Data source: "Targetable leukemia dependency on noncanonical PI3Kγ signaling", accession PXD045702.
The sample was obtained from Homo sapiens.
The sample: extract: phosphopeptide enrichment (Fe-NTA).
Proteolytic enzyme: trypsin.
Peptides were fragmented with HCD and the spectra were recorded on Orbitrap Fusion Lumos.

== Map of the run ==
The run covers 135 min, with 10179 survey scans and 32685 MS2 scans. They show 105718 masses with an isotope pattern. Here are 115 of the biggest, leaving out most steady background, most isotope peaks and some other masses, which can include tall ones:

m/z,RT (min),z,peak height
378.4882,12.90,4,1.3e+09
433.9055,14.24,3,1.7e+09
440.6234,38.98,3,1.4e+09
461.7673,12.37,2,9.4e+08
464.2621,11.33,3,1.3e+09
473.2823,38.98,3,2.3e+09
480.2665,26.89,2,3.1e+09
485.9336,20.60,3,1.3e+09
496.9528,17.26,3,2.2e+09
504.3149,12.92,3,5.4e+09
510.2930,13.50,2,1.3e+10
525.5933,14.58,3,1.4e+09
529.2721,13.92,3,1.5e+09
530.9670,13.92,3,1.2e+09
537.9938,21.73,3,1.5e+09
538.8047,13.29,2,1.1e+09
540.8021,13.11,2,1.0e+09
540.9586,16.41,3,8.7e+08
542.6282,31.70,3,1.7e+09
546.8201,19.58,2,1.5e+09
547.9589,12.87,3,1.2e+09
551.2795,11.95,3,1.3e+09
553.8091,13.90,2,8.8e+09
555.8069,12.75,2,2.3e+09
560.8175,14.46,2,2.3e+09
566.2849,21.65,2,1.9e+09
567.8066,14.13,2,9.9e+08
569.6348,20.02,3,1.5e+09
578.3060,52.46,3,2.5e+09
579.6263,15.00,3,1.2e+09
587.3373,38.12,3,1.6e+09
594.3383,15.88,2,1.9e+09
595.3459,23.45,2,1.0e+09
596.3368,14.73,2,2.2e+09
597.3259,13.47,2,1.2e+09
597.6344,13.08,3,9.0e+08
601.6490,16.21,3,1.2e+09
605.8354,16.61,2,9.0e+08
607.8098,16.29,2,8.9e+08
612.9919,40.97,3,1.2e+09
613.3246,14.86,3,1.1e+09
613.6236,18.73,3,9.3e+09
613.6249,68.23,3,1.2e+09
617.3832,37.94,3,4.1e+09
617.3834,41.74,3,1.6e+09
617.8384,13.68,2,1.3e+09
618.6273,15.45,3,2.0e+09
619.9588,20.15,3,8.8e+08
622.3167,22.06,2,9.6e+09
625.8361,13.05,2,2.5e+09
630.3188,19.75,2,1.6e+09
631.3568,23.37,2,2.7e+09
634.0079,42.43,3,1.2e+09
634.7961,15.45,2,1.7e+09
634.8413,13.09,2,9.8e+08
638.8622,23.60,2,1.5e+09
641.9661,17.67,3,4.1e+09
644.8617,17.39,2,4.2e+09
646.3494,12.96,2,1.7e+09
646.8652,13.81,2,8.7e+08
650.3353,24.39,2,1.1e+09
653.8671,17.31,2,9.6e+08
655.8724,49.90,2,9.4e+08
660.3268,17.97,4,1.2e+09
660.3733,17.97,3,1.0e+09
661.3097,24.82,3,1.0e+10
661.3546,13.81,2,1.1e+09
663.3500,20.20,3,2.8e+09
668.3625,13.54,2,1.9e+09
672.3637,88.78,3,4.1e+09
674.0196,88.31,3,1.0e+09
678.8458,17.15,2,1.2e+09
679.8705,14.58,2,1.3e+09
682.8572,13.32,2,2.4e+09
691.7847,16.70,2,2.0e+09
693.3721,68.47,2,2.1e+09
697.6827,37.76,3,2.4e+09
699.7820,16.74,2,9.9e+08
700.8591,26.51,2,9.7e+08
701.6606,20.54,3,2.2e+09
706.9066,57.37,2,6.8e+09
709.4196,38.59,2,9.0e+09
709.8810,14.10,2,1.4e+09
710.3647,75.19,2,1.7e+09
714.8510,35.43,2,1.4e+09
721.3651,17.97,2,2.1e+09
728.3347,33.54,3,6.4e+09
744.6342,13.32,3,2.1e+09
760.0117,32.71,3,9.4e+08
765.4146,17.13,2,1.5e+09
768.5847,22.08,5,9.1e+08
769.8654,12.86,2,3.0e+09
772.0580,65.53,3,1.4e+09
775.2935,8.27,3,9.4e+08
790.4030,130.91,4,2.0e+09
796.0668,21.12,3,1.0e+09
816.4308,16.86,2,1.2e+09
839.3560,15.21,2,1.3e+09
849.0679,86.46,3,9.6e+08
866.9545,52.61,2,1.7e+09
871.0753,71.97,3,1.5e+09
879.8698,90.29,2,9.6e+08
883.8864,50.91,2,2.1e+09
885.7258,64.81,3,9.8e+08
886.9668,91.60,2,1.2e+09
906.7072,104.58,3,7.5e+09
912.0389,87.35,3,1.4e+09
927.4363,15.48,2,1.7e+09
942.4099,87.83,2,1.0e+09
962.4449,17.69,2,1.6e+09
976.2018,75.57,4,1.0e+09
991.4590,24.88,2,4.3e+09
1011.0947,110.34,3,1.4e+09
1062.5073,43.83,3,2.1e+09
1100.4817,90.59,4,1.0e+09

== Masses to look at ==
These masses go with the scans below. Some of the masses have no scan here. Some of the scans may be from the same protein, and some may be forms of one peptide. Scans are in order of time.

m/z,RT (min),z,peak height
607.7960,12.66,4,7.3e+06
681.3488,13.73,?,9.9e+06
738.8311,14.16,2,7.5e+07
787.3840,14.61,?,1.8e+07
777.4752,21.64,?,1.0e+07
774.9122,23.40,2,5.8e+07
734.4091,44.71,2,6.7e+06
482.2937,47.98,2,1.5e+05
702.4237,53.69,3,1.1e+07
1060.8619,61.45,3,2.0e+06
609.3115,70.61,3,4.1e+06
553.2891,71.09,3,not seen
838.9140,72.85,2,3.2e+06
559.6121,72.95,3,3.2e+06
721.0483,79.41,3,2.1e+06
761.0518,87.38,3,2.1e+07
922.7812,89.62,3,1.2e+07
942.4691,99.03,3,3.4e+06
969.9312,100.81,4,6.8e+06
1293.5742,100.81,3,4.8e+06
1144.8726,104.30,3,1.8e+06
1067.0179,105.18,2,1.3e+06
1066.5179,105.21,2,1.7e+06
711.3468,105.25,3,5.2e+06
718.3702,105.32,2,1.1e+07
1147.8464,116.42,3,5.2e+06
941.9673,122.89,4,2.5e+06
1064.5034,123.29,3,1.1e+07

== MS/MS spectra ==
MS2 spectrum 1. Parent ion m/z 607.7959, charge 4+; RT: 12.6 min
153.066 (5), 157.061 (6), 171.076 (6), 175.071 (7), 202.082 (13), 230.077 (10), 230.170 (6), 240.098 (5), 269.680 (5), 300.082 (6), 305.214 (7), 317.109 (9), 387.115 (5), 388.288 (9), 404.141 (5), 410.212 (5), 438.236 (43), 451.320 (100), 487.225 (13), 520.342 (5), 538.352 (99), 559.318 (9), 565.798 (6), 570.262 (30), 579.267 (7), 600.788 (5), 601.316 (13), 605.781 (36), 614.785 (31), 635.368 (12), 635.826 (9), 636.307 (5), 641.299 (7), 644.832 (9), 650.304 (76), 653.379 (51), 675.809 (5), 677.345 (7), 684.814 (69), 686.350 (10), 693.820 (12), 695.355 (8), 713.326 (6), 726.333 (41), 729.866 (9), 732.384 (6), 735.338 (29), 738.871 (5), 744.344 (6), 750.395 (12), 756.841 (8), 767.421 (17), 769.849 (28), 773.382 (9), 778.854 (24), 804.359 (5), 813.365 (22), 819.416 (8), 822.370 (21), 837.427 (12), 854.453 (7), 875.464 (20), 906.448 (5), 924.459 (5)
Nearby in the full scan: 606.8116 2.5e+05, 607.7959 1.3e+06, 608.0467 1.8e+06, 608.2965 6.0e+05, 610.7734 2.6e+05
What it could be:
1) [+304.2071]-SSGRNS[+79.9663]PSAASTSSNDSK[+304.2071] (50%)
2) [+304.2071]-S[+79.9663]SGRNSPSAASTSSNDSK[+304.2071] (30%)
3) [+304.2071]-SS[+79.9663]GRNSPSAASTSSNDSK[+304.2071] (15%)
Same sequence; the site is what is uncertain.
Assigned peaks, taking the likeliest candidate: 451.320: y(1), 538.352: y(2), 650.304: b(10)(2+), 684.814: b(11)-H2O(2+), 653.379: y(3), 438.236: b(6)-H3PO4(2+), 605.781: b(9)-H2O(2+), 614.785: b(9)(2+), 570.262: b(8)-H2O(2+), 735.338: b(12)-H2O(2+), 778.854: b(13)-H2O(2+), 822.370: b(14)-H2O(2+), 875.464: b(6)-H3PO4, 767.421: y(4), 601.316: b(10)-H3PO4(2+), 487.225: b(6)(2+), 202.082: SN internal, 693.820: b(11)(2+), 750.395: y(4)-NH3, 837.427: y(5)-NH3, 635.368: y(3)-H2O, 230.077: ND internal, 644.832: b(11)-H3PO4(2+), 317.109: SND internal, 695.355: b(12)-H3PO4(2+), 175.071: SS internal, 641.299: b(10)-H2O(2+), 579.267: b(8)(2+), 305.214: tag ion, 854.453: y(5), 744.344: b(12)(2+), 565.798: b(9)-H3PO4(2+), 157.061: SS-H2O internal, 738.871: b(13)-H3PO4(2+), 404.141: SSND internal, 924.459: y(6)-NH3, 520.342: y(2)-H2O, 269.680: y(2)(2+)

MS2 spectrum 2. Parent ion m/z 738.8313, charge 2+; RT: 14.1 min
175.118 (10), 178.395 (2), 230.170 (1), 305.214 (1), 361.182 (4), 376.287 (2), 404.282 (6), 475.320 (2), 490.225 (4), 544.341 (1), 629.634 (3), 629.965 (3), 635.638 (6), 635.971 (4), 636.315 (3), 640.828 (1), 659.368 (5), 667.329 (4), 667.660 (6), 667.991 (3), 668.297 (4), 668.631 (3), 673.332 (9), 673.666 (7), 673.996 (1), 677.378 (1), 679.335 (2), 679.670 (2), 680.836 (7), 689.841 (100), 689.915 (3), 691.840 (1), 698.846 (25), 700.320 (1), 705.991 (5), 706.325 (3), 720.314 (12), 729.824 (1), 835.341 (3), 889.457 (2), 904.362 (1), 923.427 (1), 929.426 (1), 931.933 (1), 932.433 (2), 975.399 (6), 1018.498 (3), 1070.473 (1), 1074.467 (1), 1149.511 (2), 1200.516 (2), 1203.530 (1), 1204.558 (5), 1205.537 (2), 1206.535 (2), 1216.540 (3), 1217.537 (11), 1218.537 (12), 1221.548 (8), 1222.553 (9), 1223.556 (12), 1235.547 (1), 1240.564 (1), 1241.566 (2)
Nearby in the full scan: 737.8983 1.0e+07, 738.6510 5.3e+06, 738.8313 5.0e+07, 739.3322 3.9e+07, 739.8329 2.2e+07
What it could be:
1) [+304.2071]-VAS[+79.9663]DTEEADR (99%)
Assigned peaks: 689.841: p-H3PO4(2+), 720.314: y(6), 175.118: y(1), 975.399: y(9)-H3PO4, 404.282: b(1), 1204.558: b(9)-H3PO4, 659.368: b(4)-H3PO4, 361.182: y(3), 490.225: y(4), 1018.498: b(7)-H3PO4, 835.341: y(7), 889.457: b(6)-H3PO4, 376.287: a(1), 475.320: b(2), 544.341: b(3)-H3PO4, 729.824: p-H2O(2+), 305.214: tag ion, 904.362: y(8)-H3PO4

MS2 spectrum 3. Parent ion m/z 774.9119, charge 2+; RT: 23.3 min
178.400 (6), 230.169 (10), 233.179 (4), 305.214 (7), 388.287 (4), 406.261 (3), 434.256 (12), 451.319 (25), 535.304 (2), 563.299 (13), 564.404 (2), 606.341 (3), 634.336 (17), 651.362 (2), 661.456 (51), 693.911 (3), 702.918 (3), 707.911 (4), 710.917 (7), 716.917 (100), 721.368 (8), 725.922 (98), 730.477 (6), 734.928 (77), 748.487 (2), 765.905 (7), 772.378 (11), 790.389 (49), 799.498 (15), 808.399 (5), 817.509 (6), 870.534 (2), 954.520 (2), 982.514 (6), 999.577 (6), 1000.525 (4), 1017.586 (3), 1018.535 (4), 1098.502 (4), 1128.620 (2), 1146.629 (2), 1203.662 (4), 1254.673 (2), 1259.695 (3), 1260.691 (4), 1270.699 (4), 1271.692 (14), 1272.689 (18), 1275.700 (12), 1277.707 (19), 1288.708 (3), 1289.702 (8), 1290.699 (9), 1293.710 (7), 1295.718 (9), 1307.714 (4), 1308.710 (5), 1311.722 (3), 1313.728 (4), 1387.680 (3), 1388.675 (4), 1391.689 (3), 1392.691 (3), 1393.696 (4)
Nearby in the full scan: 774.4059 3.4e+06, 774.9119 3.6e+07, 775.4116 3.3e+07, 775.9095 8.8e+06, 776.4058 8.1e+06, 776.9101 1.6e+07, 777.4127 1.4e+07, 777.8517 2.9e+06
What it could be:
1) [+304.2071]-EEASS[+79.9663]PLK[+304.2071] (95%)
2) [+304.2071]-EEAS[+79.9663]SPLK[+304.2071] (5%)
Same sequence; the site is what is uncertain.
Assigned peaks, taking the likeliest candidate: 725.922: p-H3PO4(2+), 661.456: y(3), 790.389: b(5)-H3PO4, 451.319: y(1), 634.336: b(3), 563.299: b(2), 434.256: b(1), 721.368: b(4), 765.905: p-H2O(2+), 305.214: tag ion, 817.509: y(5)-H3PO4, 730.477: y(4)-H3PO4, 1000.525: b(7)-H3PO4, 1098.502: b(7), 606.341: a(3), 1017.586: y(7)-H3PO4, 406.261: a(1), 564.404: y(2), 535.304: a(2)

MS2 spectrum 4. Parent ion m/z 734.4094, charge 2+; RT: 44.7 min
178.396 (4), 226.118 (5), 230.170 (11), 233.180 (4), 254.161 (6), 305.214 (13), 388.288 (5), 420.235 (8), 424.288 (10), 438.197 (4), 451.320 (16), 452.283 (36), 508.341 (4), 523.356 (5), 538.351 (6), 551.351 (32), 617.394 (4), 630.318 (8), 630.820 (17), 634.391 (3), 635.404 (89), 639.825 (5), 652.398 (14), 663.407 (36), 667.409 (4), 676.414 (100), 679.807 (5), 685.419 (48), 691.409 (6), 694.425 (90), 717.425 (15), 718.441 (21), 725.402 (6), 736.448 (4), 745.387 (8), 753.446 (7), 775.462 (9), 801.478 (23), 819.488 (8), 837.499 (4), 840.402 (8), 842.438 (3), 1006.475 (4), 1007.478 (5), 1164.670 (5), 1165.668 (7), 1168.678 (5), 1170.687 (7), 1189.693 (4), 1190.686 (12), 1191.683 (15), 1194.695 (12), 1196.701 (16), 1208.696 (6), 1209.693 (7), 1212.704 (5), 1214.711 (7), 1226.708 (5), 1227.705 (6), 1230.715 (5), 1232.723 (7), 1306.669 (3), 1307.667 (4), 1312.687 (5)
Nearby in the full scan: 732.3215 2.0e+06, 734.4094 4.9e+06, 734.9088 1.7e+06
What it could be:
1) [+304.2071]-FVTT[+79.9663]PSK[+304.2071] (98%)
Assigned peaks: 635.404: y(3), 685.419: p-H3PO4(2+), 452.283: b(1), 551.351: b(2), 718.441: y(4)-H3PO4, 451.320: y(1), 652.398: b(3), 305.214: tag ion, 424.288: a(1), 819.488: y(5)-H3PO4, 725.402: p-H2O(2+), 538.351: y(2), 523.356: a(2), 617.394: y(3)-H2O, 634.391: b(3)-H2O

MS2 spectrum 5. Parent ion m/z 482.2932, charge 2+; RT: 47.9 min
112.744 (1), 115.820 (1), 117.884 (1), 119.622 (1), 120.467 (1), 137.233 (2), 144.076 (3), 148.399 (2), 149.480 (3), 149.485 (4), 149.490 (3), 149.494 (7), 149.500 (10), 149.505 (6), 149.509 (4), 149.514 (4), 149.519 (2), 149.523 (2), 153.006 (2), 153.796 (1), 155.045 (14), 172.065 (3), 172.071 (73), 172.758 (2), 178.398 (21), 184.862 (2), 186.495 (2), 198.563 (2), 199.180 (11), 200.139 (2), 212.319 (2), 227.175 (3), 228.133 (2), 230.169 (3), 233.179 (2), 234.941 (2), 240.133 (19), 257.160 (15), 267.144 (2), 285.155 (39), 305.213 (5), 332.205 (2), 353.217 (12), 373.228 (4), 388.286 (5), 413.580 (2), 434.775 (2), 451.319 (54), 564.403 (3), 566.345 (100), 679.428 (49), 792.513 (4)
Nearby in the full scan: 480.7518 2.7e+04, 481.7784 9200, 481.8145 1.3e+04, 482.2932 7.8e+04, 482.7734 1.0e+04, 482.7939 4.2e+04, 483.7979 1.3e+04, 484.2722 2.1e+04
What it could be: no reliable match

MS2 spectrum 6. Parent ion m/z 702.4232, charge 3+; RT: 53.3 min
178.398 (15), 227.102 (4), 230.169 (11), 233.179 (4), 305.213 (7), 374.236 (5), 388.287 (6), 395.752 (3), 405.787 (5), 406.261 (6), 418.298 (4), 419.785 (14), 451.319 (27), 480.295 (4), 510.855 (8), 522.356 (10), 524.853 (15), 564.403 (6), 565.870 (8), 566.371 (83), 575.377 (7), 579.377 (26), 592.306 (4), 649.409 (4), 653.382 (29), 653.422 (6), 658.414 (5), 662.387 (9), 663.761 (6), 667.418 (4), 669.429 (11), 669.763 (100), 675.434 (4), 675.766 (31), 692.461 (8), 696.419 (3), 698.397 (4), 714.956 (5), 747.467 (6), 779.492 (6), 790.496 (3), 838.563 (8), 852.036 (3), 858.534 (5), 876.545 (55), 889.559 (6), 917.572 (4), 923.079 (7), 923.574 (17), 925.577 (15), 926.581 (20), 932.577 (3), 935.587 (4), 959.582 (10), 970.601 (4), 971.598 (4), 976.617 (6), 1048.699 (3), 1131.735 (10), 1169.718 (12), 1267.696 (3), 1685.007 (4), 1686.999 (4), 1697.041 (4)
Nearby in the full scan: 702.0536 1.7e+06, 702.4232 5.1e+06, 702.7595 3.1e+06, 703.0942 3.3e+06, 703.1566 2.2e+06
What it could be:
1) [+304.2071]-TK[+304.2071]PLT[+79.9663]PSIGAK[+304.2071] (99%)
Assigned peaks: 669.763: p-H3PO4(3+), 566.371: b(5)-H3PO4(2+), 876.545: y(6), 451.319: y(1), 579.377: y(3), 524.853: b(4)(2+), 419.785: b(2)(2+), 1169.718: y(9)-H3PO4, 1131.735: b(5)-H3PO4, 959.582: y(7)-H3PO4, 522.356: y(2), 838.563: b(2), 692.461: y(4), 305.213: tag ion, 779.492: y(5), 406.261: b(1), 714.956: b(8)-H3PO4(2+), 658.414: b(7)-H3PO4(2+), 858.534: y(6)-H2O, 480.295: y(7)-H3PO4(2+), 675.434: y(4)-NH3, 698.397: b(7)-H2O(2+), 696.419: p-H2O(3+), 1048.699: b(4), 1267.696: y(9)

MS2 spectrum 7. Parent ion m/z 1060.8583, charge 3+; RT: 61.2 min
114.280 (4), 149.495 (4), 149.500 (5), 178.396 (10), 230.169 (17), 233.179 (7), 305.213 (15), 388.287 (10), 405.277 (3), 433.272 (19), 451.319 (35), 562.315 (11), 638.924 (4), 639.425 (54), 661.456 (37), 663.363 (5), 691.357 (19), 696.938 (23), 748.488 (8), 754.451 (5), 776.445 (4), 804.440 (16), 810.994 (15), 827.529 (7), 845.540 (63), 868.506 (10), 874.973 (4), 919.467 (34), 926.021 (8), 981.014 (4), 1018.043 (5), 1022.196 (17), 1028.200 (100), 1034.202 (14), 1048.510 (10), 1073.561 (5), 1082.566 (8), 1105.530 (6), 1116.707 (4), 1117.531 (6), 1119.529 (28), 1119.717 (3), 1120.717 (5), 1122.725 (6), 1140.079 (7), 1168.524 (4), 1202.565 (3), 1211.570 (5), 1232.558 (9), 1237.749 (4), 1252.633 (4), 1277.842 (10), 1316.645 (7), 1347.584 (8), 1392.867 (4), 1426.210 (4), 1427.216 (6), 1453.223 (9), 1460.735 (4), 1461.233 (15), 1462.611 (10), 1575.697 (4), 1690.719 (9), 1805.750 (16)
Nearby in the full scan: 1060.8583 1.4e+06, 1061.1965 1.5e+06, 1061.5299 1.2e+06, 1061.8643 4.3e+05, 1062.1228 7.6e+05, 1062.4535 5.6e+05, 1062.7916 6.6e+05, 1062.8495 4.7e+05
What it could be:
1) [+304.2071]-QEEIDES[+79.9663]DDDLDDK[+304.2071]PSPIK[+304.2071] (99%)
Assigned peaks: 1028.200: p-H3PO4(3+), 845.540: y(5), 639.425: y(6)(2+), 661.456: y(3), 451.319: y(1), 919.467: b(5), 1119.529: b(14)-H3PO4(2+), 696.938: y(7)(2+), 691.357: b(3), 433.272: b(1), 1805.750: b(13)-H3PO4, 804.440: b(4), 305.213: tag ion, 810.994: y(9)(2+), 562.315: b(2), 868.506: y(10)(2+), 1277.842: y(6), 1462.611: b(10)-H3PO4, 1048.510: b(6), 1232.558: b(8)-H3PO4, 1690.719: b(12)-H3PO4, 748.488: y(4), 926.021: y(11)(2+), 1347.584: b(9)-H3PO4, 1082.566: y(14)-H3PO4(2+), 827.529: y(5)-H2O, 1316.645: b(18)-H3PO4(2+), 1140.079: y(15)-H3PO4(2+), 1117.531: b(7)-H3PO4, 754.451: y(8)(2+), 1211.570: b(16)-H3PO4(2+), 663.363: a(3), 1018.043: y(13)-H3PO4(2+), 1392.867: y(7), 776.445: a(4), 1575.697: b(11)-H3PO4, 1168.524: b(14)(2+), 405.277: a(1)

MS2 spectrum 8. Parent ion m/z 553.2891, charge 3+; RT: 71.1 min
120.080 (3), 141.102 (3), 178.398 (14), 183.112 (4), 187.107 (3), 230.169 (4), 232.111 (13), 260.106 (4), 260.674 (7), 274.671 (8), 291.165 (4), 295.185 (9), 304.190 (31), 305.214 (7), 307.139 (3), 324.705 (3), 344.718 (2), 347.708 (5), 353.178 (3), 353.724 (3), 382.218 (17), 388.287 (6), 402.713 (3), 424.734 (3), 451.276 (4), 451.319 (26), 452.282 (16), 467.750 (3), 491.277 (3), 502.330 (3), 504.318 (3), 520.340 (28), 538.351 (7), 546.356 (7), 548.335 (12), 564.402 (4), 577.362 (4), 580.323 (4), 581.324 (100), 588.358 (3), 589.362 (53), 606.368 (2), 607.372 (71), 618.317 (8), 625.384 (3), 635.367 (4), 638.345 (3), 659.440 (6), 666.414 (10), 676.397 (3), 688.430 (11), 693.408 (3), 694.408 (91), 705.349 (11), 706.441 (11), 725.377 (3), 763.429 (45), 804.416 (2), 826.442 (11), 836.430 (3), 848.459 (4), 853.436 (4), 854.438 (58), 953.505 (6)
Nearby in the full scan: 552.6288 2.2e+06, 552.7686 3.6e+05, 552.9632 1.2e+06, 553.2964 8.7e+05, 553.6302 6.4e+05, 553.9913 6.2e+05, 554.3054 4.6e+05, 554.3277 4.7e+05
What it could be:
1) [+304.2071]-FEIC[+57.0215]VSS[+79.9663]K[+304.2071] (98%)
Assigned peaks: 581.324: b(2), 694.408: b(3), 607.372: y(3)-H3PO4, 854.438: b(4), 304.190: y(3)-H3PO4(2+), 520.340: y(2)-H3PO4, 451.319: y(1), 452.282: b(1), 232.111: C[+57.0215]V-CO internal, 706.441: y(4)-H3PO4, 705.349: y(3), 826.442: a(4), 666.414: a(3), 618.317: y(2), 305.214: tag ion, 260.674: y(2)-H3PO4(2+), 953.505: b(5), 260.106: C[+57.0215]V internal, 120.080: imm(F), 353.724: y(4)-H3PO4(2+), 676.397: b(3)-H2O, 836.430: b(4)-H2O, 353.178: y(3)(2+), 402.713: y(4)(2+), 187.107: VS internal, 804.416: y(4)

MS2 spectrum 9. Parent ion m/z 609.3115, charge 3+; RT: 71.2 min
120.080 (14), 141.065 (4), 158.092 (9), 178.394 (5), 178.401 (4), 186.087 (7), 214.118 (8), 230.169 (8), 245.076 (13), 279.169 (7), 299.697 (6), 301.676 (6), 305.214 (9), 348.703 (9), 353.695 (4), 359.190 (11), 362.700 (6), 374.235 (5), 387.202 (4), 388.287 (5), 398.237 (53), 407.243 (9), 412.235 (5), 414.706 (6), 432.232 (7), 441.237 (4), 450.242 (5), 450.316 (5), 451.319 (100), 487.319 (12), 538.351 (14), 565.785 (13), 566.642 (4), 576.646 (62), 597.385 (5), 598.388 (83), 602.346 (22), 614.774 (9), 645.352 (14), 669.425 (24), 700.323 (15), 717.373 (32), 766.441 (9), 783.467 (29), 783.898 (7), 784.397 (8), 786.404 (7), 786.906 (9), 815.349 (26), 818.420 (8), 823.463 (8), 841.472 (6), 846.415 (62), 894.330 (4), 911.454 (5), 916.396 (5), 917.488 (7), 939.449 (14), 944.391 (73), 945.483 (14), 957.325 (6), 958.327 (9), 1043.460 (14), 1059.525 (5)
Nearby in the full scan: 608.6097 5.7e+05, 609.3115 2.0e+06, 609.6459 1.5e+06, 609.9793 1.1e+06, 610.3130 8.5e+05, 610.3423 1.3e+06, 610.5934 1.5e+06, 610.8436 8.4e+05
What it could be:
1) [+304.2071]-S[+79.9663]LDDEVNAFK[+304.2071] (99%)
Assigned peaks: 451.319: y(1), 598.388: y(2), 944.391: b(5), 846.415: b(5)-H3PO4, 717.373: b(4)-H3PO4, 783.467: y(4), 815.349: b(4), 669.425: y(3), 602.346: b(3)-H3PO4, 700.323: b(3), 945.483: b(6)-H3PO4, 120.080: imm(F), 1043.460: b(6), 245.076: DE internal, 487.319: b(2)-H3PO4, 158.092: NA-CO internal, 766.441: y(4)-NH3, 305.214: tag ion, 214.118: VN internal, 186.087: NA internal, 299.697: y(2)(2+), 1059.525: b(7)-H3PO4, 916.396: a(5)

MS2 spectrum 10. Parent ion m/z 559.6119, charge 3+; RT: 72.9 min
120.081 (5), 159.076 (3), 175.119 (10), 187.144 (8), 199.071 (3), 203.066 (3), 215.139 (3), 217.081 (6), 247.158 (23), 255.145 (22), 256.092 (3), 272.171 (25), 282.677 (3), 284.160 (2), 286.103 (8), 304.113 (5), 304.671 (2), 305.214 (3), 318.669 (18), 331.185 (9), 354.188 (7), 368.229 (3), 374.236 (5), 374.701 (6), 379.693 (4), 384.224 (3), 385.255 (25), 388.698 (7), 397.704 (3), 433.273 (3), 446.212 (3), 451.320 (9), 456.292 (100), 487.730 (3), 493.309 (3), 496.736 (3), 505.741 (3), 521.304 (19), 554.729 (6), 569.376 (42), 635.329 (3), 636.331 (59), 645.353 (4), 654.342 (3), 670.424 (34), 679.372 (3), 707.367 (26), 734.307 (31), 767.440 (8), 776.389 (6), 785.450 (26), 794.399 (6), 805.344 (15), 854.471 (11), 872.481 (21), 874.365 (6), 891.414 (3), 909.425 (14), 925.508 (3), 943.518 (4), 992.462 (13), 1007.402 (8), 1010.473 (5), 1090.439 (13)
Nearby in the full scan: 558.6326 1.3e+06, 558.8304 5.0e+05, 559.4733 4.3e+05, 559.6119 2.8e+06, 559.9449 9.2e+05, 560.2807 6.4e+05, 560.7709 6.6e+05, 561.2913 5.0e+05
What it could be:
1) [+304.2071]-S[+79.9663]FDASDTLALPR (99%)
Assigned peaks: 456.292: y(4), 636.331: b(3)-H3PO4, 569.376: y(5), 670.424: y(6), 734.307: b(3), 707.367: b(4)-H3PO4, 785.450: y(7), 385.255: y(3), 272.171: y(2), 255.145: y(2)-NH3, 872.481: y(8), 521.304: b(2)-H3PO4, 805.344: b(4), 909.425: b(6)-H3PO4, 1090.439: b(7)-H2O, 854.471: y(8)-H2O, 175.119: y(1), 1007.402: b(6), 767.440: y(7)-H2O, 286.103: SDT-H2O internal, 187.144: TL-CO internal, 794.399: b(5)-H3PO4, 217.081: DT internal, 874.365: b(5)-H2O, 1010.473: b(7)-H3PO4, 304.113: SDT internal, 120.081: imm(F), 943.518: y(9), 199.071: DT-H2O internal, 203.066: SD internal, 384.224: y(7)-H2O(2+), 305.214: tag ion, 215.139: TL internal, 159.076: AS internal, 925.508: y(9)-H2O, 368.229: y(3)-NH3

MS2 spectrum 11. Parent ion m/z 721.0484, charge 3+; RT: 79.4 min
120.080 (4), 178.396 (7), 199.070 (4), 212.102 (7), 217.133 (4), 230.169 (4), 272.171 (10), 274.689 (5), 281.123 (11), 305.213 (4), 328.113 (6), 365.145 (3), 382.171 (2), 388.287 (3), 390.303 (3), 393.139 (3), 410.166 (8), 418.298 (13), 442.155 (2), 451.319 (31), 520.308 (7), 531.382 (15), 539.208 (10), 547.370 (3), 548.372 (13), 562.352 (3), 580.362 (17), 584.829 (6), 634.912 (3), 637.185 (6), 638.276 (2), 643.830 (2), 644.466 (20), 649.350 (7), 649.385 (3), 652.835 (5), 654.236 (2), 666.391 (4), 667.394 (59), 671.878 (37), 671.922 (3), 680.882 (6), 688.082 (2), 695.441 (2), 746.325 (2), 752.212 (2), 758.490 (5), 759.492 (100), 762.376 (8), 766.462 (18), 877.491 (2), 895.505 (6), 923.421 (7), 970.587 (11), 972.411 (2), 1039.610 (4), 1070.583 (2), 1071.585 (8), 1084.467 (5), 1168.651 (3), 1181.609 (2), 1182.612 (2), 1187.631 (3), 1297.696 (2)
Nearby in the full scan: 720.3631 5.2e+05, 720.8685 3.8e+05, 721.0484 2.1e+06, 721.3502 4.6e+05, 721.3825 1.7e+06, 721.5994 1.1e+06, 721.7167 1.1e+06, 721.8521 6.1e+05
What it could be:
1) [+304.2071]-ILLDPNS[+79.9663]EEVSEK[+304.2071] (99%)
Assigned peaks: 759.492: b(4), 667.394: y(3), 451.319: y(1), 644.466: b(3), 766.462: y(4), 580.362: y(2), 531.382: b(2), 418.298: b(1), 970.587: b(6), 212.102: PN internal, 637.185: PNS[+79.9663]EE internal, 895.505: y(5), 652.835: y(9)-H3PO4(2+), 305.213: tag ion, 1039.610: b(7)-H3PO4, 1168.651: b(8)-H3PO4, 390.303: a(1), 562.352: y(2)-H2O, 649.385: y(3)-H2O, 877.491: y(5)-H2O, 1297.696: b(9)-H3PO4

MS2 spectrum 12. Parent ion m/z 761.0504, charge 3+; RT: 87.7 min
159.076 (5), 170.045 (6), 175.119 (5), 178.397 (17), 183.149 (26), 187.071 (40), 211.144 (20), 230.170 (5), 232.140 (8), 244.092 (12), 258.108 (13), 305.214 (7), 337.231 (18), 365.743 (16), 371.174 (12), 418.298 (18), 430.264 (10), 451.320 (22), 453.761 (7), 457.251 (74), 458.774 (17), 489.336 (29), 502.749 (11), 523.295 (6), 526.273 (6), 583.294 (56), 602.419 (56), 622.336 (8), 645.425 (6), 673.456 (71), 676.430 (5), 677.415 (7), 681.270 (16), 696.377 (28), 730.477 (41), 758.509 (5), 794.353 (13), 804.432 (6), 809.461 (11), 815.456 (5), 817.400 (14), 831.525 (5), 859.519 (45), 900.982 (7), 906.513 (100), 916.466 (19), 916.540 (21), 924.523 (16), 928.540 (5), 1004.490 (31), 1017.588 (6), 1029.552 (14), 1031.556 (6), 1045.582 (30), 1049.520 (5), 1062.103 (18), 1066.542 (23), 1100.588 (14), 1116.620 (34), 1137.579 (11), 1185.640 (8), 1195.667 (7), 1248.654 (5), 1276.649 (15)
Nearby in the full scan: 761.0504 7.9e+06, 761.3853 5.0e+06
What it could be: unknown

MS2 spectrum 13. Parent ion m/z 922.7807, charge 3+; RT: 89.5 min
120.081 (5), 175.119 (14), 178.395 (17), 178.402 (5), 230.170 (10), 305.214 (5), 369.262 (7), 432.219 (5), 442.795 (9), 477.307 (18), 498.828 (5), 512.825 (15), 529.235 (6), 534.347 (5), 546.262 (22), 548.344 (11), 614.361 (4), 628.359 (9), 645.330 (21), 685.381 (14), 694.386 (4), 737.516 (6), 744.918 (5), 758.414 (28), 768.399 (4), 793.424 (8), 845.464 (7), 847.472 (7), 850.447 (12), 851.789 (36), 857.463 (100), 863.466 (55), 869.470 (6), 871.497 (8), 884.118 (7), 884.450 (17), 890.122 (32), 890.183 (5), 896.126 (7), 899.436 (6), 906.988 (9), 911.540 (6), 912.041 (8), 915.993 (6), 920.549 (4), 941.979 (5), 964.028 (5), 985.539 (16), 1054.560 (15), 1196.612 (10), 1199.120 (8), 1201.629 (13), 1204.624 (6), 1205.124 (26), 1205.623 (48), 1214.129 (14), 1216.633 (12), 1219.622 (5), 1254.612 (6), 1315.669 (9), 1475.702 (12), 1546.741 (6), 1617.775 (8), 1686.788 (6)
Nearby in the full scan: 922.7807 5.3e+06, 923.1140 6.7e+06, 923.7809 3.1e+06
What it could be:
1) [+304.2071]-K[+304.2071]FS[+79.9663]AAC[+57.0215]NFS[+79.9663]NILVNQER (99%)
Assigned peaks: 890.122: p-H3PO4(3+), 758.414: y(6), 546.262: y(4), 645.330: y(5), 477.307: b(3)-H3PO4(2+), 985.539: y(8), 512.825: b(4)-H3PO4(2+), 1054.560: y(9)-H3PO4, 175.119: y(1), 685.381: b(7)-H3PO4(2+), 1201.629: y(10)-H3PO4, 1475.702: y(12)-H3PO4, 548.344: b(5)-H3PO4(2+), 442.795: b(2)(2+), 628.359: b(6)-H3PO4(2+), 1315.669: y(11)-H3PO4, 1617.775: y(14)-H3PO4, 871.497: y(7), 369.262: b(1)(2+), 1546.741: y(13)-H3PO4, 737.516: b(1), 529.235: y(4)-NH3, 899.436: b(10)-H3PO4(2+), 120.081: imm(F), 305.214: tag ion, 432.219: y(3)

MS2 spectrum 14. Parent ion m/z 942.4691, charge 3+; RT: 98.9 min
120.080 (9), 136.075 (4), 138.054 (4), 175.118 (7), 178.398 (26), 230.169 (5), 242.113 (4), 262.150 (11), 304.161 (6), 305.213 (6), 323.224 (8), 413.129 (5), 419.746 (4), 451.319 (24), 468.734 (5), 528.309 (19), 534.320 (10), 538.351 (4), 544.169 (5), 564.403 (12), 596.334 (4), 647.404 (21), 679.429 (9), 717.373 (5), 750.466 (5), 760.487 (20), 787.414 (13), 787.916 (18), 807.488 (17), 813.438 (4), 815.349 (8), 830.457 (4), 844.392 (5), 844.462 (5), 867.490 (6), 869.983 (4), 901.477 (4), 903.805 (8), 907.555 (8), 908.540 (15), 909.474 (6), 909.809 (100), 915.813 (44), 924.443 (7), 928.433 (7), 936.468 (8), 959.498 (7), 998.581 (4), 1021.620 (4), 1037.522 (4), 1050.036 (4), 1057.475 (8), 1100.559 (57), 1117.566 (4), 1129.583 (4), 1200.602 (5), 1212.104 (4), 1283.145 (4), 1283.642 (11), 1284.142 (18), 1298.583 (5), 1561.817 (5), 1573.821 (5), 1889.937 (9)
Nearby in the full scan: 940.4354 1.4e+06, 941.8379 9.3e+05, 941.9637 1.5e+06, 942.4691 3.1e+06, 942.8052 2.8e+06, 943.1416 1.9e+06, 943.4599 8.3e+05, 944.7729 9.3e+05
What it could be:
1) [+304.2071]-S[+79.9663]LDDLESATVSDGELTGADLK[+304.2071] as its M+1 isotope (90%)
Assigned peaks: 909.809: p-H3PO4(3+) isotope, 451.319: y(1), 807.488: y(5), 908.540: y(6), 564.403: y(2), 679.429: y(3), 1057.475: b(6), 815.349: b(4), 936.468: p-NH3(3+), 928.433: b(5), 959.498: b(6)-H3PO4, 909.474: p-H3PO4(3+), 305.213: tag ion, 1298.583: b(9)-H2O, 717.373: b(4)-H3PO4, 750.466: y(4), 1021.620: y(7), 830.457: b(5)-H3PO4, 1117.566: b(8)-H3PO4

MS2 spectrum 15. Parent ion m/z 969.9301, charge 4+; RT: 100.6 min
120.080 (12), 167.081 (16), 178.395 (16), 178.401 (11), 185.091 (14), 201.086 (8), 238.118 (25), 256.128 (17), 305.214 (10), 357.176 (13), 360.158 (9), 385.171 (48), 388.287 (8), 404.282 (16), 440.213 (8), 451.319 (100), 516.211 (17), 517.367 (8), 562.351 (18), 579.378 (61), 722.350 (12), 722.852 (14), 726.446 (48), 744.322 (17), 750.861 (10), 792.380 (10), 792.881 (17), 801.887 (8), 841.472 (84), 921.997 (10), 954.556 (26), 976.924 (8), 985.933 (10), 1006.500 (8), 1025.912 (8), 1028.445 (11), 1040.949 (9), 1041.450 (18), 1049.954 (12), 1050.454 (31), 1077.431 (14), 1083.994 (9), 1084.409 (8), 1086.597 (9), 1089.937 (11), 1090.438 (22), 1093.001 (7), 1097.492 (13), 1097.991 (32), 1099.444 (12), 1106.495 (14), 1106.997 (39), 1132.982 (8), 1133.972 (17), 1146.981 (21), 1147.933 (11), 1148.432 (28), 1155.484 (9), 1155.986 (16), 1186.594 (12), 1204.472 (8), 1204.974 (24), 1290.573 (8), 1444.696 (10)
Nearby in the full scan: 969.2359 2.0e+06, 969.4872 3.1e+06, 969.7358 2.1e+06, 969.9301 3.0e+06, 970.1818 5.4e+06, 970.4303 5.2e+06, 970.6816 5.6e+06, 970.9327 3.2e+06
What it could be:
1) [+304.2071]-VLSGNC[+57.0215]NHQEGT[+79.9663]S[+79.9663]SDDELPSAEMIDFQK[+304.2071] (45%)
2) [+304.2071]-VLSGNC[+57.0215]NHQEGT[+79.9663]SS[+79.9663]DDELPSAEMIDFQK[+304.2071] (40%)
3) [+304.2071]-VLSGNC[+57.0215]NHQEGTS[+79.9663]S[+79.9663]DDELPSAEMIDFQK[+304.2071] (10%)
Same sequence; the site is what is uncertain.
Assigned peaks, taking the likeliest candidate: 451.319: y(1), 841.472: y(4), 579.378: y(2), 726.446: y(3), 385.171: PSAE internal, 1148.432: b(17)(2+) isotope, 954.556: y(5), 238.118: PSA-H2O internal, 562.351: y(2)-NH3, 256.128: PSA internal, 516.211: PSAEM internal, 792.881: b(12)-H3PO4(2+) isotope, 1155.986: b(18)-H3PO4(2+) isotope, 404.282: b(1), 722.852: b(10)(2+) isotope, 120.080: imm(F), 1186.594: b(8), 722.350: b(10)(2+), 1147.933: b(17)(2+), 305.214: tag ion, 750.861: b(11)(2+), 792.380: b(12)-H3PO4(2+), 360.158: MID internal, 1155.484: b(18)-H3PO4(2+), 1204.472: b(18)(2+), 517.367: b(2)

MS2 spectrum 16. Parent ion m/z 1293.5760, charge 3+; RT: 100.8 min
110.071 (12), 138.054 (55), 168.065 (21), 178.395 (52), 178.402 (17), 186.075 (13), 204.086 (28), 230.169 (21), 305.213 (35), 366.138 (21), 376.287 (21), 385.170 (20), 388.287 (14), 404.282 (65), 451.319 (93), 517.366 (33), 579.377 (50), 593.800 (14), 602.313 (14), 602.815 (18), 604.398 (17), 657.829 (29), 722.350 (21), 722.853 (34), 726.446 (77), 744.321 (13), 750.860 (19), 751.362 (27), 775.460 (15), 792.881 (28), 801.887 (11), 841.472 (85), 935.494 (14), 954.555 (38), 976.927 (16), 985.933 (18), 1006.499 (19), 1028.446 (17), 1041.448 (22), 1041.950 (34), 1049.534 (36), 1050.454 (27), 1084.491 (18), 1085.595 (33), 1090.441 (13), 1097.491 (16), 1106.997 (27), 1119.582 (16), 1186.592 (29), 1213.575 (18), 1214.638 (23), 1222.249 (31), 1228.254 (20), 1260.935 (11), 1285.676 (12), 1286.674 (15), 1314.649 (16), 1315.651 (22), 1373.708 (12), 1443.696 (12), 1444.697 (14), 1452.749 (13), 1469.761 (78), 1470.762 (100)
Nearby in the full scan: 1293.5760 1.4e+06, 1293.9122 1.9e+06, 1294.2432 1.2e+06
What it could be:
1) [+304.2071]-VLSGNC[+57.0215]NHQEGTS[+79.9663]S[+79.9663]DDELPSAEMIDFQK[+304.2071] as its M+2 isotope (60%)
2) [+304.2071]-VLSGNC[+57.0215]NHQEGT[+79.9663]SS[+79.9663]DDELPSAEMIDFQK[+304.2071] as its M+2 isotope (20%)
3) [+304.2071]-VLSGNC[+57.0215]NHQEGT[+79.9663]S[+79.9663]SDDELPSAEMIDFQK[+304.2071] as its M+2 isotope (15%)
Same sequence; the site is what is uncertain.
Assigned peaks, taking the likeliest candidate: 1470.762: y(10) isotope, 451.319: y(1), 841.472: y(4), 1469.761: y(10), 726.446: y(3), 404.282: b(1), 579.377: y(2), 954.555: y(5), 1049.534: b(7), 305.213: tag ion, 722.853: b(10)(2+) isotope, 517.366: b(2), 1085.595: y(6), 657.829: b(9)(2+), 1186.592: b(8), 751.362: b(11)(2+) isotope, 1214.638: y(7), 1315.651: b(9) isotope, 722.350: b(10)(2+), 376.287: a(1), 385.170: PSAE internal, 750.860: b(11)(2+), 604.398: b(3), 1314.649: b(9), 1286.674: y(8) isotope, 775.460: b(5), 593.800: b(8)(2+), 1444.697: b(10) isotope, 935.494: b(6), 1443.696: b(10), 1285.676: y(8), 110.071: imm(H)

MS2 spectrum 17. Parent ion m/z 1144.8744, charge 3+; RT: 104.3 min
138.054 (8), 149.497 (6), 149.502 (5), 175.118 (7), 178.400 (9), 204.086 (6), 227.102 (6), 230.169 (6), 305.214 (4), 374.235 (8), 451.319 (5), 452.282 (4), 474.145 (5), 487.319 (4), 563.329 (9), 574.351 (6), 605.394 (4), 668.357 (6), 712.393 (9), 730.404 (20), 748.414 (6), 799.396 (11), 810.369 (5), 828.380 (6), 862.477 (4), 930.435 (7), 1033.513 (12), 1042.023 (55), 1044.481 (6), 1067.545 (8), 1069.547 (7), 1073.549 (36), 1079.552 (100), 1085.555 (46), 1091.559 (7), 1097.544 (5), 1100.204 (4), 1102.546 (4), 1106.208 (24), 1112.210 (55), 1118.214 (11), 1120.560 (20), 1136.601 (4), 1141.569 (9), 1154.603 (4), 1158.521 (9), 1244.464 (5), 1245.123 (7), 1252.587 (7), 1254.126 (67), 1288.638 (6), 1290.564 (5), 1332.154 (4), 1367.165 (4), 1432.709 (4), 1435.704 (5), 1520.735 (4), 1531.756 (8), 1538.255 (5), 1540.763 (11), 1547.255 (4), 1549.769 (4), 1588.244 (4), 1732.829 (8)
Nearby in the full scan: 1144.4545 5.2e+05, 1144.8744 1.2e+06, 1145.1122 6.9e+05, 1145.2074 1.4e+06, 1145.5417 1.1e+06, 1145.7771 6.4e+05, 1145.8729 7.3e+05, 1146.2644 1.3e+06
What it could be:
1) [+304.2071]-S[+79.9663]LSSS[+79.9663]PQAQPPRPAELSDEEVAELFQR (55%)
2) [+304.2071]-SLS[+79.9663]SS[+79.9663]PQAQPPRPAELSDEEVAELFQR (25%)
3) another sequence or form (20%)
Same sequence; the site is what is uncertain.
Assigned peaks, taking the likeliest candidate: 1254.126: y(22)(2+), 1112.210: p-H3PO4(3+), 1042.023: y(18)(2+), 1120.560: y(9), 1033.513: y(18)-NH3(2+), 1141.569: y(20)(2+), 563.329: y(4), 1732.829: y(15), 1252.587: b(9)-H3PO4, 175.118: y(1), 1245.123: y(22)-H2O(2+), 574.351: b(3)-H3PO4, 1288.638: y(23)-H3PO4(2+), 828.380: b(5)-H3PO4, 1097.544: y(19)-NH3(2+), 1435.704: y(12), 862.477: y(7), 305.214: tag ion, 487.319: b(2)-H3PO4, 1332.154: y(24)-H3PO4(2+), 1102.546: y(9)-H2O

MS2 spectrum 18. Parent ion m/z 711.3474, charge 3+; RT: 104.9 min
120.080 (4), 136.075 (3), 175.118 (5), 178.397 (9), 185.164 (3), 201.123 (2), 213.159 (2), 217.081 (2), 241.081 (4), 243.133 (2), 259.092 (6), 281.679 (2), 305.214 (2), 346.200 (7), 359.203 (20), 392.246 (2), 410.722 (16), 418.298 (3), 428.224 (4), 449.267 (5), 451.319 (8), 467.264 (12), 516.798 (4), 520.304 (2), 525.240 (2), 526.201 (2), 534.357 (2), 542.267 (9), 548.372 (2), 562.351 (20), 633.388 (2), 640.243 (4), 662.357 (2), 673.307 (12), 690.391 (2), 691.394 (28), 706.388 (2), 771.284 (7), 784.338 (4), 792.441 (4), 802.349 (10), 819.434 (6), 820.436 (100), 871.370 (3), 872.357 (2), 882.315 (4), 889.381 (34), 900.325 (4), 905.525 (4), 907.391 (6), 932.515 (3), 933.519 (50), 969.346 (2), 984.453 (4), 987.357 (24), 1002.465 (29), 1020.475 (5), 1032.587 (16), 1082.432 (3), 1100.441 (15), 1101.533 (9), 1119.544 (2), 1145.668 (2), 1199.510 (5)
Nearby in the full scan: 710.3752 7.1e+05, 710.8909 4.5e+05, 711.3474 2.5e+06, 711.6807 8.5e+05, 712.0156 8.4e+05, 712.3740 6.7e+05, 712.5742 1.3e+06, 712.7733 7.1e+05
What it could be:
1) [+304.2071]-SGLEELVLSEMNS[+79.9663]PSR (98%)
Assigned peaks: 820.436: b(5), 933.519: b(6), 889.381: y(8)-H3PO4, 1002.465: y(9)-H3PO4, 691.394: b(4), 987.357: y(8), 359.203: y(3), 562.351: b(3), 1032.587: b(7), 1100.441: y(9), 673.307: y(6)-H3PO4, 802.349: y(7)-H3PO4, 1101.533: y(10)-H3PO4, 542.267: y(5)-H3PO4, 771.284: y(6), 259.092: EE internal, 449.267: b(2), 175.118: y(1), 1199.510: y(10), 905.525: a(6), 640.243: y(5), 900.325: y(7), 428.224: y(4)-H3PO4, 792.441: a(5), 882.315: y(7)-H2O, 241.081: EE-H2O internal, 185.164: LV-CO internal, 1082.432: y(9)-H2O, 526.201: y(4), 969.346: y(8)-H2O, 392.246: b(1), 534.357: a(3), 213.159: LV internal, 217.081: SE internal, 201.123: LS internal, 1145.668: b(8), 243.133: LE internal, 305.214: tag ion

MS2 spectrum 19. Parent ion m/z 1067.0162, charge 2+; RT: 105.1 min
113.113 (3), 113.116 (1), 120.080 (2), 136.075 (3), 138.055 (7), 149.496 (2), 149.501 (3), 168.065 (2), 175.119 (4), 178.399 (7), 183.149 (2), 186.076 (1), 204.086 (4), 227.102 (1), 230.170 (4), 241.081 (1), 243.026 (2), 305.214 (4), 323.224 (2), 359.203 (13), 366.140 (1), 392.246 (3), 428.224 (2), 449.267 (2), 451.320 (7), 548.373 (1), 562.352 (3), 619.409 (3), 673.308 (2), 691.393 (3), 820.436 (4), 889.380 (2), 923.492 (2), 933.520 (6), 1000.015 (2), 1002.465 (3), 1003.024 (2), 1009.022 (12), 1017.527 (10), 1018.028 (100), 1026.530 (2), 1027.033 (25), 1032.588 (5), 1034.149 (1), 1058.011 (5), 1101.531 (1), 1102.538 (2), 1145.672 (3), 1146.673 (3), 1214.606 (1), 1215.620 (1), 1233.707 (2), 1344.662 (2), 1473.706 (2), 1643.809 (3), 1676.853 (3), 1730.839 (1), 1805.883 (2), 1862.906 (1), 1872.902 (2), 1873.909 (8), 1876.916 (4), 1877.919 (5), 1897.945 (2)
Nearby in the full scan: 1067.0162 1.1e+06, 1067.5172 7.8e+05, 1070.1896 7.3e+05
What it could be:
1) [+304.2071]-SGLEELVLSEMNS[+79.9663]PSR as its M+1 isotope (98%)
Assigned peaks: 1018.028: p-H3PO4(2+) isotope, 359.203: y(3), 1017.527: p-H3PO4(2+), 933.520: b(6), 1032.588: b(7), 1058.011: p-NH3(2+), 820.436: b(5), 305.214: tag ion, 175.119: y(1), 392.246: b(1), 1146.673: b(8) isotope, 1002.465: y(9)-H3PO4, 1145.672: b(8), 691.393: b(4), 562.352: b(3), 1102.538: y(10)-H3PO4 isotope, 449.267: b(2), 673.308: y(6)-H3PO4, 428.224: y(4)-H3PO4, 889.380: y(8)-H3PO4, 1101.531: y(10)-H3PO4

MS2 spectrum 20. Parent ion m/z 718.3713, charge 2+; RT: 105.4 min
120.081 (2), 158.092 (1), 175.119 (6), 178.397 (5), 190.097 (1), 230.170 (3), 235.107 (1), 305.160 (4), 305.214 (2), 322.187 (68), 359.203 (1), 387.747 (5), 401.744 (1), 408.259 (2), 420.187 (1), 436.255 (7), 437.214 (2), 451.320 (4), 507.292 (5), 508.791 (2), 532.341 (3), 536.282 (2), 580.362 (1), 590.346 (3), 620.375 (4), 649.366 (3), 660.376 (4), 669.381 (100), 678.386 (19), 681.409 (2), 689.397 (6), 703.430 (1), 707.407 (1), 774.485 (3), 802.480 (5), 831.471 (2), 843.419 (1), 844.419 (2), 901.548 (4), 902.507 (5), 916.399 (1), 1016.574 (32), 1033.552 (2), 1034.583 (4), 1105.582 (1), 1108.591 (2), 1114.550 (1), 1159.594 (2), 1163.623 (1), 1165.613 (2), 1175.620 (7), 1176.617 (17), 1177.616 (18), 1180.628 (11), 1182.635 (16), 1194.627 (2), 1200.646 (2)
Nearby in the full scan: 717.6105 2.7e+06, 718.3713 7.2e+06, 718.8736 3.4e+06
What it could be:
1) [+304.2071]-MALS[+79.9663]IVDFR (99%)
Assigned peaks: 669.381: p-H3PO4(2+), 322.187: y(2), 1016.574: b(7)-H3PO4, 436.255: b(1), 689.397: b(4)-H3PO4, 175.119: y(1), 802.480: b(5)-H3PO4, 507.292: b(2), 902.507: y(8)-H3PO4, 305.160: y(2)-NH3, 901.548: b(6)-H3PO4, 620.375: b(3), 649.366: y(5), 437.214: y(3), 120.081: imm(F), 305.214: tag ion, 408.259: a(1), 536.282: y(4), 831.471: y(7)-H3PO4, 158.092: y(1)-NH3, 420.187: y(3)-NH3, 1114.550: b(7)

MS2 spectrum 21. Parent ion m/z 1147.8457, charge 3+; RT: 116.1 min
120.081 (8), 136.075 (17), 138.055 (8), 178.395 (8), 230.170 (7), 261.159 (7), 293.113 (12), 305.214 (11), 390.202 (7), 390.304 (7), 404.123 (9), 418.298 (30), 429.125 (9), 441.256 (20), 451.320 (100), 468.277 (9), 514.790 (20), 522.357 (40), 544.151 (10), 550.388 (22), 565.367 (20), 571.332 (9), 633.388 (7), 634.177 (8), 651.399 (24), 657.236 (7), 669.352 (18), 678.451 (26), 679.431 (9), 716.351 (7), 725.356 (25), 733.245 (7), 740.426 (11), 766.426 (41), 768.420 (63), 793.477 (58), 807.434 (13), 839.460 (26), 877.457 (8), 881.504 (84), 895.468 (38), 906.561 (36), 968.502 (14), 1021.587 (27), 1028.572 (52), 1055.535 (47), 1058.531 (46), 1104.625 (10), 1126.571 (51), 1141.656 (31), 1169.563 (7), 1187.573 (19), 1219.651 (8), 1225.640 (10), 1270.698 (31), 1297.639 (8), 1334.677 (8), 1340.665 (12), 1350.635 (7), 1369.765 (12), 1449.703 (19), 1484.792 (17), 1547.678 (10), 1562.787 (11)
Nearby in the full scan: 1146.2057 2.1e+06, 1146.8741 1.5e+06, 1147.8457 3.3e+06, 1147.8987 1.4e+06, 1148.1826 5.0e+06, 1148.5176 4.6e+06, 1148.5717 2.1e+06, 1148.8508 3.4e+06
What it could be:
1) [+304.2071]-IFLDLDT[+79.9663]DDDLNSDDYEYEDEAK[+304.2071] (99%)
Assigned peaks: 451.320: y(1), 793.477: b(4), 1058.531: y(6), 766.426: y(4), 522.357: y(2), 895.468: y(5), 906.561: b(5), 418.298: b(1), 1021.587: b(6), 678.451: b(3), 651.399: y(3), 565.367: b(2), 1187.573: y(7), 1449.703: b(10)-H3PO4, 136.075: imm(Y), 293.113: YE internal, 305.214: tag ion, 1562.787: b(11)-H3PO4, 1547.678: b(10), 1104.625: b(7)-H3PO4, 120.081: imm(F), 1334.677: b(9)-H3PO4, 877.457: y(5)-H2O, 1219.651: b(8)-H3PO4, 1169.563: y(7)-H2O, 633.388: y(3)-H2O, 390.304: a(1), 261.159: FL internal, 1350.635: y(8)

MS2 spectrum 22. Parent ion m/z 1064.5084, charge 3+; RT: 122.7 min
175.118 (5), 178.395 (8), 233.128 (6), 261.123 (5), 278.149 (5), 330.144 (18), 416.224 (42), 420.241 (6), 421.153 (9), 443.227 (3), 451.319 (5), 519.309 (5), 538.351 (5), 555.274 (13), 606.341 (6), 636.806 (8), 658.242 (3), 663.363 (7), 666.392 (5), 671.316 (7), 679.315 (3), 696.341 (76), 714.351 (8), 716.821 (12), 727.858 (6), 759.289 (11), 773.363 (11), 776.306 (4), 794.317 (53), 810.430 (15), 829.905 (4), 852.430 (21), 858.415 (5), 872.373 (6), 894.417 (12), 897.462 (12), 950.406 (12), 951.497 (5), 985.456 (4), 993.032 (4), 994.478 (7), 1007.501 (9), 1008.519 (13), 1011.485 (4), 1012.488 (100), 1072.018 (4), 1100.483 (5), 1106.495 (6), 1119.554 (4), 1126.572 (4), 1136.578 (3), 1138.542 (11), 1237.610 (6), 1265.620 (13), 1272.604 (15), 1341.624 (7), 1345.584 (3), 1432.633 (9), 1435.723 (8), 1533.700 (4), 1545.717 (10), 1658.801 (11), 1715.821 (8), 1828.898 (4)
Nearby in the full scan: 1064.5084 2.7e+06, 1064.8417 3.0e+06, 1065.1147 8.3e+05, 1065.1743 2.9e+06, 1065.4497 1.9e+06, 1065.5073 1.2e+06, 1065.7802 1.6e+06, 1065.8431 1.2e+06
What it could be:
1) [+304.2071]-DVSGFSDPYC[+57.0215]LLGIEQGVGVPGGS[+79.9663]PGSR (99%)
Assigned peaks: 1012.488: b(7), 696.341: y(8)-H3PO4, 794.317: y(8), 416.224: y(4), 852.430: y(10)-H3PO4, 810.430: b(5), 1272.604: b(9), 1008.519: y(12)-H3PO4, 1265.620: y(14)-H3PO4, 950.406: y(10), 897.462: b(6), 1658.801: b(12), 1545.717: b(11), 421.153: PYC[+57.0215] internal, 1432.633: b(10), 1715.821: b(13), 1435.723: y(16)-H3PO4, 994.478: b(7)-H2O, 663.363: b(4), 420.241: b(1), 233.128: PY-CO internal, 1106.495: y(12), 606.341: b(3), 519.309: b(2), 261.123: PY internal, 175.118: y(1), 951.497: y(11)-H3PO4, 1533.700: y(16), 776.306: y(8)-H2O, 1828.898: b(14), 1136.578: y(13)-H3PO4, 1345.584: y(14)-H2O

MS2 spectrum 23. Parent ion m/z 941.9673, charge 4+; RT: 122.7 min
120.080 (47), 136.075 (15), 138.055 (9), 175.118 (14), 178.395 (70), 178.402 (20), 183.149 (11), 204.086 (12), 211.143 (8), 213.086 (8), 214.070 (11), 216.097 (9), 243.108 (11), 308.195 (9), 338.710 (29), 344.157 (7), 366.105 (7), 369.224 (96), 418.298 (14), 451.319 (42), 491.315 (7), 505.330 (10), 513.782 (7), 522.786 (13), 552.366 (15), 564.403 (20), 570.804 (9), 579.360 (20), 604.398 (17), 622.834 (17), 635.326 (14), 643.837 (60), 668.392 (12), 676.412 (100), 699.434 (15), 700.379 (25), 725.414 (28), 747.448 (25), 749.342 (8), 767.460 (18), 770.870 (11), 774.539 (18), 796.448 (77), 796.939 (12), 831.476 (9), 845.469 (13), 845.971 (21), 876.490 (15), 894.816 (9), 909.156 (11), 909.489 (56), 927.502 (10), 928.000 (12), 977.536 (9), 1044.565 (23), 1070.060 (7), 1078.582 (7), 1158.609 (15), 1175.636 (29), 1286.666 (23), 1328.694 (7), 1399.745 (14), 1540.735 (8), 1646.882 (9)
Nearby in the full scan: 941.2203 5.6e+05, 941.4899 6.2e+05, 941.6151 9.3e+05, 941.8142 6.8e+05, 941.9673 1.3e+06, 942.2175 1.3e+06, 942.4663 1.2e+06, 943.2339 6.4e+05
What it could be:
1) [+304.2071]-LSYGAFTNQIFVSTSTDSPTS[+79.9663]PTTEAPPLPPR as its M+1 isotope (98%)
Assigned peaks: 676.412: y(6), 369.224: y(3), 796.448: b(5), 120.080: imm(F), 1175.636: y(11), 338.710: y(6)(2+), 725.414: b(4), 747.448: y(7), 1286.666: b(9), 1044.565: b(7), 579.360: y(5), 622.834: y(12)-H3PO4(2+), 136.075: imm(Y), 1158.609: b(8), 876.490: y(8), 175.118: y(1), 1399.745: b(10), 418.298: b(1), 668.392: b(3), 243.108: NQ internal, 183.149: PL-CO internal, 770.870: y(14)(2+), 505.330: b(2), 977.536: y(9), 308.195: PPL internal, 216.097: TN internal, 211.143: PL internal, 1540.735: y(14), 1078.582: y(10), 344.157: TNQ internal, 366.105: PTS[+79.9663] internal

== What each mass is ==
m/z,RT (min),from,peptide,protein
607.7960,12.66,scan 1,[+304.2071]-SSGRNS[+79.9663]PSAASTSSNDSK[+304.2071] (site uncertain),RERE
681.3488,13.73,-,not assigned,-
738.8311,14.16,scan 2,[+304.2071]-VAS[+79.9663]DTEEADR,RERE
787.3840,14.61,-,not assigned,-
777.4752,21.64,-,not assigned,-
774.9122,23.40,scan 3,[+304.2071]-EEASS[+79.9663]PLK[+304.2071] (site uncertain),RERE
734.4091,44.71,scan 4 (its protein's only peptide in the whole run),[+304.2071]-FVTT[+79.9663]PSK[+304.2071],ELK4 (rests on one peptide)
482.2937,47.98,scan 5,not assigned,-
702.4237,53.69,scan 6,[+304.2071]-TK[+304.2071]PLT[+79.9663]PSIGAK[+304.2071],CDK13
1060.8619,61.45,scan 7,[+304.2071]-QEEIDES[+79.9663]DDDLDDK[+304.2071]PSPIK[+304.2071],ASAP1
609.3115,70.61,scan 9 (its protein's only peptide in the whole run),[+304.2071]-S[+79.9663]LDDEVNAFK[+304.2071],SEPTIN6 (rests on one peptide)
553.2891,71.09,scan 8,[+304.2071]-FEIC[+57.0215]VSS[+79.9663]K[+304.2071],EEPD1
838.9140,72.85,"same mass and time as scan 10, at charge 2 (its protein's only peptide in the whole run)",[+304.2071]-S[+79.9663]FDASDTLALPR,MIIP (rests on one peptide)
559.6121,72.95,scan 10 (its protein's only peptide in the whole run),[+304.2071]-S[+79.9663]FDASDTLALPR,MIIP (rests on one peptide)
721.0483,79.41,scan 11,[+304.2071]-ILLDPNS[+79.9663]EEVSEK[+304.2071],SMARCA2
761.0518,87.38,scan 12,not assigned,-
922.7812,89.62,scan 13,[+304.2071]-K[+304.2071]FS[+79.9663]AAC[+57.0215]NFS[+79.9663]NILVNQER,EEPD1
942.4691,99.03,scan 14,[+304.2071]-S[+79.9663]LDDLESATVSDGELTGADLK[+304.2071] as its M+1 isotope,RGS12
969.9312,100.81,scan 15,[+304.2071]-VLSGNC[+57.0215]NHQEGT[+79.9663]S[+79.9663]SDDELPSAEMIDFQK[+304.2071] (site uncertain),GCFC2
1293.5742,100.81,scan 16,[+304.2071]-VLSGNC[+57.0215]NHQEGTS[+79.9663]S[+79.9663]DDELPSAEMIDFQK[+304.2071] as its M+2 isotope (site uncertain),GCFC2
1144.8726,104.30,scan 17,[+304.2071]-S[+79.9663]LSSS[+79.9663]PQAQPPRPAELSDEEVAELFQR (site uncertain),GRIPAP1
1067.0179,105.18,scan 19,[+304.2071]-SGLEELVLSEMNS[+79.9663]PSR as its M+1 isotope,GRIPAP1
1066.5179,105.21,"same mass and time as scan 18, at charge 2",[+304.2071]-SGLEELVLSEMNS[+79.9663]PSR,GRIPAP1
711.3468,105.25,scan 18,[+304.2071]-SGLEELVLSEMNS[+79.9663]PSR,GRIPAP1
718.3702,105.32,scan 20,[+304.2071]-MALS[+79.9663]IVDFR,EEPD1
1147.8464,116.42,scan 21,[+304.2071]-IFLDLDT[+79.9663]DDDLNSDDYEYEDEAK[+304.2071],USP13
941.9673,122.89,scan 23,[+304.2071]-LSYGAFTNQIFVSTSTDSPTS[+79.9663]PTTEAPPLPPR as its M+1 isotope,ASAP1
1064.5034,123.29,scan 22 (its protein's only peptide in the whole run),[+304.2071]-DVSGFSDPYC[+57.0215]LLGIEQGVGVPGGS[+79.9663]PGSR,UNC13D (rests on one peptide)

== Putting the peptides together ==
- Scans 1, 2 and 3: 3 peptides of Arginine-glutamic acid dipeptide repeats protein (RERE, Q9P2R6). These scans cover residues 608-625, 638-645 and 654-663 of its 1566 residues.
- Scans 7 and 23: 2 peptides of Arf-GAP with SH3 domain, ANK repeat and PH domain-containing protein 1 (ASAP1, Q9ULH1). These scans cover residues 711-729 and 765-796 of its 1129 residues.
- Scans 8, 13 and 20: 3 peptides of Endonuclease/exonuclease/phosphatase family domain-containing protein 1 (EEPD1, Q7L9B9). These scans cover residues 23-39, 96-103 and 157-165 of its 569 residues.
- Scans 17, 18 and 19: 2 peptides of GRIP1-associated protein 1 (GRIPAP1, Q4V328). These scans cover residues 643-658 and 688-714 of its 841 residues.